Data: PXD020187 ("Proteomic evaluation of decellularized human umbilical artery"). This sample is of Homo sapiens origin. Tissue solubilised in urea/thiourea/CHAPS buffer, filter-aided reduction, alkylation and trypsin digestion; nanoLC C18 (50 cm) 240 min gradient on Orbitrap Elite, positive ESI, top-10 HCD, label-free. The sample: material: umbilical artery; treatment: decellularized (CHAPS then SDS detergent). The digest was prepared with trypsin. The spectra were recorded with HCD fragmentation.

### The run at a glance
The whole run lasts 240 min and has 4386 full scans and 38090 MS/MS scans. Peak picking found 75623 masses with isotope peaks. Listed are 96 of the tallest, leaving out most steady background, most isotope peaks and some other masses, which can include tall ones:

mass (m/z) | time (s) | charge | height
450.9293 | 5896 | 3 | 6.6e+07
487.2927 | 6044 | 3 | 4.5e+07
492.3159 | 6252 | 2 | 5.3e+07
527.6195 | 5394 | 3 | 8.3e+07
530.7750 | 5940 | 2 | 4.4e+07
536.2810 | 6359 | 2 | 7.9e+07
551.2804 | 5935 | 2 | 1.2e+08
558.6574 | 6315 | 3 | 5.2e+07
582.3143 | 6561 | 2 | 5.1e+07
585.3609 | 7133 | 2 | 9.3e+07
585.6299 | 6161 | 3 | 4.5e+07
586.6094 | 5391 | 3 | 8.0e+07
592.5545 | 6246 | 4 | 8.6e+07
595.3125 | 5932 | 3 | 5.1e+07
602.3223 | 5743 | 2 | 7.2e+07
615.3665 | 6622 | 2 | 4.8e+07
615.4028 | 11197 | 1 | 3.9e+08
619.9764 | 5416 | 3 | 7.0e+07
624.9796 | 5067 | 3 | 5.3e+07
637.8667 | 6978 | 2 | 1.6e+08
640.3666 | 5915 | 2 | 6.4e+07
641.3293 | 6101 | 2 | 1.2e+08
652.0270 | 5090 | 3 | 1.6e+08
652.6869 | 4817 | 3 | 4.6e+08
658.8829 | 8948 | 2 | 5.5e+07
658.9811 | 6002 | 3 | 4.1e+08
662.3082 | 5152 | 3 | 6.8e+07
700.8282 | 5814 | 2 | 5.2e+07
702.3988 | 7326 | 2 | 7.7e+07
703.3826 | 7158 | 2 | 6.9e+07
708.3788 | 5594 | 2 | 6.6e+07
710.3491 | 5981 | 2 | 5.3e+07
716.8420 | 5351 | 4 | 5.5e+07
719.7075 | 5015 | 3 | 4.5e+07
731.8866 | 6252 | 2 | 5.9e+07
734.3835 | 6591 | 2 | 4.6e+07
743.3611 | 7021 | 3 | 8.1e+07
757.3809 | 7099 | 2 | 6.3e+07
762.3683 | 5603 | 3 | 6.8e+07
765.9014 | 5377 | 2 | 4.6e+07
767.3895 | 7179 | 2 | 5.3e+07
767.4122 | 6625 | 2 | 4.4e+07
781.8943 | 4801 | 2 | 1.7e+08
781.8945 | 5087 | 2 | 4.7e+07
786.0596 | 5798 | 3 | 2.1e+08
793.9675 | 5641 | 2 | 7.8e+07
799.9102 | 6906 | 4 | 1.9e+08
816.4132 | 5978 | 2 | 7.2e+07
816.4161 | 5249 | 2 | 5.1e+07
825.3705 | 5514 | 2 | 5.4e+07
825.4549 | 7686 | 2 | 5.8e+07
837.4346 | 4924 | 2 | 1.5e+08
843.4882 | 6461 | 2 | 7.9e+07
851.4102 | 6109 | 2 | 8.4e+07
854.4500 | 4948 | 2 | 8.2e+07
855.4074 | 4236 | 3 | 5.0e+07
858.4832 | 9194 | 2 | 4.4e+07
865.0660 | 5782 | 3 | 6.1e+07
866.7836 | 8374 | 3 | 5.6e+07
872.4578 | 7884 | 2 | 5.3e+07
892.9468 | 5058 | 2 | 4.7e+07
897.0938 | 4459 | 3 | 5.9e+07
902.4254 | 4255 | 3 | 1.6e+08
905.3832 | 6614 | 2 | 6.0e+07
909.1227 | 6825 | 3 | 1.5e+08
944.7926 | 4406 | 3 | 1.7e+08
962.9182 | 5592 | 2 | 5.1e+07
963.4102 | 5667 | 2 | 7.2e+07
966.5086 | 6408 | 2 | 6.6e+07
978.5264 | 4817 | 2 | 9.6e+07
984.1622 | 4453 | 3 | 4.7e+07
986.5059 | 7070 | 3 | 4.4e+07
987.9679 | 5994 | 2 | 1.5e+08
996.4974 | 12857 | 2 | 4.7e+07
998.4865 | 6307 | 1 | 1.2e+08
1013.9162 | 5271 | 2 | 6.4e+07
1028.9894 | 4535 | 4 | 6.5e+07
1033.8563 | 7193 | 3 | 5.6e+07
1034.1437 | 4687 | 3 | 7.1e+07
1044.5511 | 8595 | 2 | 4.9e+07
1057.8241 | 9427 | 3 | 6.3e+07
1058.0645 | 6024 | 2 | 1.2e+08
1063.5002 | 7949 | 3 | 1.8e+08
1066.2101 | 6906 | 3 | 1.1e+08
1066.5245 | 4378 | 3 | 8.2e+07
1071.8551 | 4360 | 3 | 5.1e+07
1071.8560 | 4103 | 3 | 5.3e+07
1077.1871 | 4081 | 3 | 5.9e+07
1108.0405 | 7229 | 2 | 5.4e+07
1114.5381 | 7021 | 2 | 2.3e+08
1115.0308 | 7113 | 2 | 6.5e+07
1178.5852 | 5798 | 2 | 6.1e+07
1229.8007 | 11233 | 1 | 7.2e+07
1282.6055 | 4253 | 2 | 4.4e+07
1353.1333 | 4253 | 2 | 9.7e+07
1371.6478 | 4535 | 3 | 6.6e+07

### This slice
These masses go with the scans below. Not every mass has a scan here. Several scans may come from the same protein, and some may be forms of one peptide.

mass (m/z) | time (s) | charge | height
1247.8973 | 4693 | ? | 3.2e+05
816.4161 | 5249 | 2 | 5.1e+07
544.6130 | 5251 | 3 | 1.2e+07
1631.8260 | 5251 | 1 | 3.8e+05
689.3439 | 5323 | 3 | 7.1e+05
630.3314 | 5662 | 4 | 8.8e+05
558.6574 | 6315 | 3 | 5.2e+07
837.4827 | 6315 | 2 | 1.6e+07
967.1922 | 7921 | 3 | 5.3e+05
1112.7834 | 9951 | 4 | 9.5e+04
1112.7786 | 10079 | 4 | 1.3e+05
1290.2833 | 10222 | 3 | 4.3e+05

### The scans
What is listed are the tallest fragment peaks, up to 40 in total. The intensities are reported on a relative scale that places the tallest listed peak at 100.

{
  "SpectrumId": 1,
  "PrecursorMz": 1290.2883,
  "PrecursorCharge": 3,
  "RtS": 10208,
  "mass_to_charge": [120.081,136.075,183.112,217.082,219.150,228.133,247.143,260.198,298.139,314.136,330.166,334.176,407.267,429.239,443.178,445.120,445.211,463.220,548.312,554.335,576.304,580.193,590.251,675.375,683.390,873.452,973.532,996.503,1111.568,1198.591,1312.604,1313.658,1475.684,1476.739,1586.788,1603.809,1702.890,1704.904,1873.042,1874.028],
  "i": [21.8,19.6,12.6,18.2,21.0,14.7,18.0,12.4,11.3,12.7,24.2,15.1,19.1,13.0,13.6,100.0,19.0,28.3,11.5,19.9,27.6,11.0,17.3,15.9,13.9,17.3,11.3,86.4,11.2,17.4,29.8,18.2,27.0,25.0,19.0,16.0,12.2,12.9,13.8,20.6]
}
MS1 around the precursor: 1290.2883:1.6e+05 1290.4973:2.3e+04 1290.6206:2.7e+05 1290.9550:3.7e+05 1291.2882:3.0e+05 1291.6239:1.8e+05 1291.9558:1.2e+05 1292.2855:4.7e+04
Candidate peptides:
1) FVSEIVDTVYEDGDSIQVGLVQYNSDPTDEFFLK (90%)
Protein: Collagen alpha-3(VI) chain (COL6A3, P12111)
Peak identities: 120.081 immonium F | 136.075 immonium Y | 217.082 internal SE | 219.150 a2 | 228.133 internal QV | 247.143 b2 | 260.198 y2 | 314.136 internal DPT | 330.166 internal SEI | 334.176 b3 | 407.267 y3 | 429.239 internal VSEI | 443.178 internal PTDE | 445.211 b4-H2O | 463.220 b4 | 548.312 a5 | 554.335 y4 | 576.304 b5 | 590.251 internal PTDEF | 675.375 b6 | 683.390 y5 | 873.452 b8-H2O | 996.503 y8 | 1198.591 y10 | 1312.604 y11 | 1475.684 y12

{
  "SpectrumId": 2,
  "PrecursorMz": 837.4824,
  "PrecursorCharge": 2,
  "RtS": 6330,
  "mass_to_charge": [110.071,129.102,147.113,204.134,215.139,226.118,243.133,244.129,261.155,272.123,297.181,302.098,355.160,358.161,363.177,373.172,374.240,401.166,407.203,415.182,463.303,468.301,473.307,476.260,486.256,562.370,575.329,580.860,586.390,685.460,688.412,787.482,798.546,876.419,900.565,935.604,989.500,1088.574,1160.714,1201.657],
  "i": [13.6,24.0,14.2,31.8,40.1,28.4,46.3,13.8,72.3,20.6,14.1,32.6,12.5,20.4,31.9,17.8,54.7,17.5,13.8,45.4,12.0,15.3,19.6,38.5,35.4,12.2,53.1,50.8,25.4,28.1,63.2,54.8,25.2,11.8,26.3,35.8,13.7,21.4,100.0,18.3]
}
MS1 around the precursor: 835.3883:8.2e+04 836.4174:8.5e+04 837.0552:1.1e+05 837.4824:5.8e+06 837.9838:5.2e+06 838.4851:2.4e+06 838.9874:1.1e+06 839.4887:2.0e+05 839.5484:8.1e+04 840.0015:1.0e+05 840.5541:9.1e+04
Candidate peptides:
1) IEDGVPQHLVLVLGGK (99%)
Protein: Collagen alpha-3(VI) chain (COL6A3, P12111)
Peak identities: 110.071 immonium H | 129.102 y1-H2O | 147.113 y1 | 204.134 y2 | 215.139 a2 | 226.118 internal PQ | 243.133 b2 | 244.129 y3-NH3 | 261.155 y3 | 272.123 internal DGV | 302.098 internal EDG | 358.161 b3 | 363.177 internal PQH | 374.240 y4 | 401.166 internal EDGV | 415.182 b4 | 463.303 internal HLVL | 468.301 y9++ | 473.307 y5 | 476.260 internal PQHL | 575.329 internal PQHLV | 580.860 y11++ | 586.390 y6 | 685.460 y7 | 688.412 internal PQHLVL | 798.546 y8 | 876.419 b8 | 935.604 y9 | 989.500 b9 | 1088.574 b10 | 1160.714 y11 | 1201.657 b11

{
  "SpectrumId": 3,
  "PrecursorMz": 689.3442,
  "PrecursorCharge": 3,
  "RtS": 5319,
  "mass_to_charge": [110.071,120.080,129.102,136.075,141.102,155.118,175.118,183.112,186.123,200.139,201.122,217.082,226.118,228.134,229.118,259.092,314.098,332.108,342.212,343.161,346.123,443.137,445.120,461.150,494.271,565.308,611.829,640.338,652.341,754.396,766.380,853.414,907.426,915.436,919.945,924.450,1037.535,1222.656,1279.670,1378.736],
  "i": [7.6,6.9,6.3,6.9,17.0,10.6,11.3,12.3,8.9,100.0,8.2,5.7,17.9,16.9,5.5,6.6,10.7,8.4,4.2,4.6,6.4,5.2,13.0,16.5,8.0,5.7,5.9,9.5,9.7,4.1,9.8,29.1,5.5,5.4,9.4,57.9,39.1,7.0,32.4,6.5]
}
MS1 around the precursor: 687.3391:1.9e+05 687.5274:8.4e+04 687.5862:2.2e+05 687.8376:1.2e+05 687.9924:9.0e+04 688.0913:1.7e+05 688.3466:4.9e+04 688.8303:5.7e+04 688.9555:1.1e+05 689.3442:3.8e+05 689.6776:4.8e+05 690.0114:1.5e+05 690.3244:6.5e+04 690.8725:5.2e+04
Candidate peptides:
1) NIDSEEVGK[Carbamidomethyl]IASNSATAFR (90%)
Protein: Collagen alpha-3(VI) chain (COL6A3, P12111)
Peak identities: 120.080 immonium F | 175.118 y1 | 200.139 a2 | 201.122 internal ID-CO | 217.082 internal SE | 228.134 b2 | 229.118 internal ID | 259.092 internal EE | 314.098 internal DSE-H2O | 332.108 internal DSE | 342.212 internal VGK[Carbamidomethyl] | 343.161 b3 | 346.123 internal SEE | 461.150 internal DSEE | 494.271 y4 | 565.308 y5 | 611.829 y11++ | 640.338 y12++ | 652.341 y6 | 754.396 y14++ | 766.380 y7 | 853.414 y8 | 907.426 y9-NH3 | 919.945 y17++ | 924.450 y9 | 1037.535 y10 | 1222.656 y11 | 1279.670 y12 | 1378.736 y13

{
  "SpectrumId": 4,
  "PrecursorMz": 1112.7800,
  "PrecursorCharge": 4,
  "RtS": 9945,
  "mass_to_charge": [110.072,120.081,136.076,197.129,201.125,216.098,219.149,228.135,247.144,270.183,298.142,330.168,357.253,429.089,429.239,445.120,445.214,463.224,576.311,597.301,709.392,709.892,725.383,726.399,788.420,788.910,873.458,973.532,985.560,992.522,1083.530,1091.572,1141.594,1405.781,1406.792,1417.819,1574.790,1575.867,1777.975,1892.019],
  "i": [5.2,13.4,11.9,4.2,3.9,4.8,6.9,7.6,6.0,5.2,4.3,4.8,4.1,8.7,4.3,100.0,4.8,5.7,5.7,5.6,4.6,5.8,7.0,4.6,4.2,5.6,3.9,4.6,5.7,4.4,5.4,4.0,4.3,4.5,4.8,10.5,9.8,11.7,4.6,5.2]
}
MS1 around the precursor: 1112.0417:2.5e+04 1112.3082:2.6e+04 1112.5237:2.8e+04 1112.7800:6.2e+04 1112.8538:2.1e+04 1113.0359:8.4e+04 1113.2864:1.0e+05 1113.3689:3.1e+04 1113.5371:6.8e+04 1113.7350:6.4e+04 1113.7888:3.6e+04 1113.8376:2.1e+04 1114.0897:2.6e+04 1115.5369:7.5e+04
Candidate peptides:
1) FVSEIVDTVYEDGDSIQVGLVQYNSDPTDEFFLKDFSTK at M+1 (30%)
2) FVSEIVDTVYEDGDSIQVGLVQYN[Deamidated]SDPTDEFFLKDFSTK (15%)
3) FVSEIVDTVYEDGDSIQ[Deamidated]VGLVQYNSDPTDEFFLKDFSTK (5%)
4) FVSEIVDTVYEDGDSIQVGLVQ[Deamidated]YNSDPTDEFFLKDFSTK (5%)
Protein: Collagen alpha-3(VI) chain (COL6A3, P12111), if the peptide is right
Peak identities for the first candidate: 120.081 immonium F | 136.076 immonium Y | 219.149 a2 | 247.144 b2 | 270.183 internal VGL | 330.168 internal SEI | 429.239 internal VSEI | 445.214 b4-H2O | 463.224 b4 | 576.311 b5 | 597.301 y5 | 725.383 y6 | 726.399 y6 M+1 | 873.458 b8-H2O | 985.560 y8 | 1574.790 y13

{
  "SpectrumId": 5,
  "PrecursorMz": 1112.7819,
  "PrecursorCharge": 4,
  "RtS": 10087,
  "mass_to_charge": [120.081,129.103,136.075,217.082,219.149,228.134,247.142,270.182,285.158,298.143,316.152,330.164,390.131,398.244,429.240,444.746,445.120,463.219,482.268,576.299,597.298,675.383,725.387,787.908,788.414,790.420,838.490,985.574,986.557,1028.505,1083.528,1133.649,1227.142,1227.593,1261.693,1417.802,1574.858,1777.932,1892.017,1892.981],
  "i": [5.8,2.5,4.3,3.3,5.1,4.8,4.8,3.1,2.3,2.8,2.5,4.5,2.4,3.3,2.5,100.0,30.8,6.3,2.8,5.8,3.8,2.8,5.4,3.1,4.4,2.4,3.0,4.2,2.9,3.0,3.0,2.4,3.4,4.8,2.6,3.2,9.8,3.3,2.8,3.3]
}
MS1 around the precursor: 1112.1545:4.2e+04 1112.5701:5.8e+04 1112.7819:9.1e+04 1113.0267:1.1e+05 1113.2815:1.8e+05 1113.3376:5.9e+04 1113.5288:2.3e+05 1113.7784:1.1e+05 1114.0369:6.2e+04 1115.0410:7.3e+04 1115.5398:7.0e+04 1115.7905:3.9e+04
Candidate peptides:
1) FVSEIVDTVYEDGDSIQVGLVQYNSDPTDEFFLKDFSTK at M+1 (80%)
2) FVSEIVDTVYEDGDSIQVGLVQYN[Deamidated]SDPTDEFFLKDFSTK (5%)
Protein: Collagen alpha-3(VI) chain (COL6A3, P12111)
Peak identities for the first candidate: 120.081 immonium F | 129.103 y1-H2O | 136.075 immonium Y | 219.149 a2 | 247.142 b2 | 270.182 internal VGL | 285.158 internal QVG | 298.143 internal VSE-H2O | 316.152 internal VSE | 398.244 internal IQVG | 429.240 internal VSEI | 463.219 b4 | 482.268 y4 | 576.299 b5 | 597.298 y5 | 675.383 b6 | 725.387 y6 | 787.908 y13++ | 788.414 y13++ M+1 | 790.420 b7 | 838.490 y7 | 985.574 y8 | 1261.693 y10 | 1574.858 y13

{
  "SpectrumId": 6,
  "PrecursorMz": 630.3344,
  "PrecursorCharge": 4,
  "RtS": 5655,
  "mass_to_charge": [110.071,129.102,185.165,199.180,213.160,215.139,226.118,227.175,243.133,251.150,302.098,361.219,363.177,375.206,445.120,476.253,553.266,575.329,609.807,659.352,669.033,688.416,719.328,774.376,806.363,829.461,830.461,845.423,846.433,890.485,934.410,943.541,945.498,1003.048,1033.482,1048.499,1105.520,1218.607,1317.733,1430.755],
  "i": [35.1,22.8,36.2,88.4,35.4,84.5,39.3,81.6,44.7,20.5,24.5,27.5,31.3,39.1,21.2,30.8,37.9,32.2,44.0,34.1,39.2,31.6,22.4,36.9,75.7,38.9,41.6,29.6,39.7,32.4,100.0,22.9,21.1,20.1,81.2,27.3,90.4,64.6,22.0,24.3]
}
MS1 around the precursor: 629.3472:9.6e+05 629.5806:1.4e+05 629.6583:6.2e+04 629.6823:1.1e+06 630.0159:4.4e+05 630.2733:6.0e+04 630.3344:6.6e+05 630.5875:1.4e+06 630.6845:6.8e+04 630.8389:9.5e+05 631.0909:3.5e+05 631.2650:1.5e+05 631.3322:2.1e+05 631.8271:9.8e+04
Against scan 2, this peptide measures about 844.36 Da heavier. The peaks in common include that scan's b2. Shifted by that mass, divided by the ion's charge: that scan's y2 to 1048.499 (y9 here), y3 to 1105.520 (y10 here), y4 to 1218.607 (y11 here), y6 to 1430.755 (y13 here), y9++ to 890.485 (y16++ here).
Candidate peptides:
1) IEDGVPQHLVLVLGGK[Carbamidomethyl]SQDDVSR (75%)
Protein: Collagen alpha-3(VI) chain (COL6A3, P12111), if the peptide is right
Peak identities: 110.071 immonium H | 185.165 internal LV-CO | 213.160 internal LV | 215.139 a2 | 226.118 internal PQ | 243.133 b2 | 251.150 internal HL | 302.098 internal EDG | 361.219 y3 | 363.177 internal PQH | 476.253 y4 | 553.266 y10++ | 575.329 internal PQHLV | 609.807 y11++ | 659.352 y12++ | 669.033 y18+++ | 688.416 internal PQHLVL | 719.328 y6 | 806.363 y7 | 890.485 y16++ | 1003.048 y18++ | 1048.499 y9 | 1105.520 y10 | 1218.607 y11 | 1430.755 y13

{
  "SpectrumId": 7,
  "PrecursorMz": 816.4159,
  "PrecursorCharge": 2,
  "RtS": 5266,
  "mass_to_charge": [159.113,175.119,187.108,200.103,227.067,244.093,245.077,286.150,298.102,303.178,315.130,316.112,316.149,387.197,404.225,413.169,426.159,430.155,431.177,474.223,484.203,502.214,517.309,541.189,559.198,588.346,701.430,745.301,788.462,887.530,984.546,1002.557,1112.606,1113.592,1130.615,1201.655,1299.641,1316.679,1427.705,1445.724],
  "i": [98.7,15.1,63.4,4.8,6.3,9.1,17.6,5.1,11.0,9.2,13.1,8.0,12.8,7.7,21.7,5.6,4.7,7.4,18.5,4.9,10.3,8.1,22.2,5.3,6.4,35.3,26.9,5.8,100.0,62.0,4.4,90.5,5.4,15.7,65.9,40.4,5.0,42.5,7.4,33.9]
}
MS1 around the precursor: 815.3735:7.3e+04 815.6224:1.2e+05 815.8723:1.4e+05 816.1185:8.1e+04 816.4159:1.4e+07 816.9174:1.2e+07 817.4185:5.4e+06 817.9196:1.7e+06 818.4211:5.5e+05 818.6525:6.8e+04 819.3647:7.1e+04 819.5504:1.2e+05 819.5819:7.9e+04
Candidate peptides:
1) SVEDAQDVSLALTQR (99%)
Protein: Collagen alpha-3(VI) chain (COL6A3, P12111)
Peak identities: 159.113 a2 | 175.119 y1 | 187.108 b2 | 200.103 internal AQ | 227.067 internal ED-H2O | 244.093 internal QD | 245.077 internal ED | 286.150 y2-NH3 | 298.102 internal EDA-H2O | 303.178 y2 | 315.130 internal DAQ | 316.112 internal EDA | 316.149 b3 | 387.197 y3-NH3 | 404.225 y3 | 413.169 b4-H2O | 430.155 internal DAQD | 431.177 b4 | 474.223 a5 | 484.203 b5-H2O | 502.214 b5 | 517.309 y4 | 588.346 y5 | 701.430 y6 | 745.301 b7 | 788.462 y7 | 887.530 y8 | 984.546 y9-H2O | 1002.557 y9 | 1112.606 y10-H2O | 1113.592 y10-NH3 | 1130.615 y10 | 1201.655 y11 | 1316.679 y12 | 1427.705 y13-H2O | 1445.724 y13

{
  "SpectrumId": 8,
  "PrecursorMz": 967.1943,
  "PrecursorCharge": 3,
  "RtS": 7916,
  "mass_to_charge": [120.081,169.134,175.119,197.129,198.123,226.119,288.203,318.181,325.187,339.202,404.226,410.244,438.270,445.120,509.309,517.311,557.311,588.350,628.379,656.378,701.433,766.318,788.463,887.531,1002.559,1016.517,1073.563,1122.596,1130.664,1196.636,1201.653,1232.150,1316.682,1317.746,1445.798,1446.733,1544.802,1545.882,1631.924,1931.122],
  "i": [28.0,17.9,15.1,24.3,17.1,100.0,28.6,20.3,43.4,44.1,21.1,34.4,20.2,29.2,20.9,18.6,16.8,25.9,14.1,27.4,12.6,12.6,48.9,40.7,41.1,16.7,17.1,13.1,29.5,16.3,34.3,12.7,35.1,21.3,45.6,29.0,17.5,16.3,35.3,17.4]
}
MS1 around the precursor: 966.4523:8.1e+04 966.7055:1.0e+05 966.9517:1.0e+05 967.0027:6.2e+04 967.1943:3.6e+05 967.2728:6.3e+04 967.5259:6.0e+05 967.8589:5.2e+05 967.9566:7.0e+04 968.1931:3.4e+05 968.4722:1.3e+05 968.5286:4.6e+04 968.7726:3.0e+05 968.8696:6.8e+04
Against scan 7, this peptide measures about 1267.74 Da heavier. Shared peaks include scan 7's y4, y5, y6, y7, y8, y9, y11 and y12.
Candidate peptides:
1) VPQIAFVITGGK[Carbamidomethyl]SVEDAQDVSLALTQR (65%)
Protein: Collagen alpha-3(VI) chain (COL6A3, P12111), if the peptide is right
Peak identities: 120.081 immonium F | 169.134 a2 | 175.119 y1 | 197.129 b2 | 198.123 internal PQ-CO | 226.119 internal PQ | 318.181 internal AFV | 325.187 b3 | 339.202 internal PQI | 404.226 y3 | 410.244 internal PQIA | 438.270 b4 | 509.309 b5 | 517.311 y4 | 557.311 internal PQIAF | 588.350 y5 | 628.379 a6 | 656.378 b6 | 701.433 y6 | 788.463 y7 | 887.531 y8 | 1002.559 y9 | 1016.517 y19++ | 1122.596 y21++ | 1201.653 y11 | 1316.682 y12 | 1544.802 y14

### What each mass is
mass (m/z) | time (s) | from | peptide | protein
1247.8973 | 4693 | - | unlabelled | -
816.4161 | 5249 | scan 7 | SVEDAQDVSLALTQR | COL6A3
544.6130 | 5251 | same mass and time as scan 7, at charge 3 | SVEDAQDVSLALTQR | COL6A3
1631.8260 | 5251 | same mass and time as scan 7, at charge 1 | SVEDAQDVSLALTQR | COL6A3
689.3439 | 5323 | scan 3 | NIDSEEVGK[Carbamidomethyl]IASNSATAFR | COL6A3
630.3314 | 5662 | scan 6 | IEDGVPQHLVLVLGGK[Carbamidomethyl]SQDDVSR (uncertain) | COL6A3, if the peptide is right
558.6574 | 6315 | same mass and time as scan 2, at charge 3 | IEDGVPQHLVLVLGGK | COL6A3
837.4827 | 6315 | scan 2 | IEDGVPQHLVLVLGGK | COL6A3
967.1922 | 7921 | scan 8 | VPQIAFVITGGK[Carbamidomethyl]SVEDAQDVSLALTQR (uncertain) | COL6A3, if the peptide is right
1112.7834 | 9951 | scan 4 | FVSEIVDTVYEDGDSIQVGLVQYNSDPTDEFFLKDFSTK at M+1 (only a guess) | COL6A3, if the peptide is right
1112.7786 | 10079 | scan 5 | FVSEIVDTVYEDGDSIQVGLVQYNSDPTDEFFLKDFSTK at M+1 (uncertain) | COL6A3
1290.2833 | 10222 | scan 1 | FVSEIVDTVYEDGDSIQVGLVQYNSDPTDEFFLK | COL6A3

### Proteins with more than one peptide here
- Scans 1, 2, 3, 5 and 7: 5 peptides of Collagen alpha-3(VI) chain (COL6A3, P12111). These scans cover residues 1536-1551, 1661-1699, 1755-1769 and 1780-1798 of its 3177 residues. Scans 4, 6 and 8 may belong here too.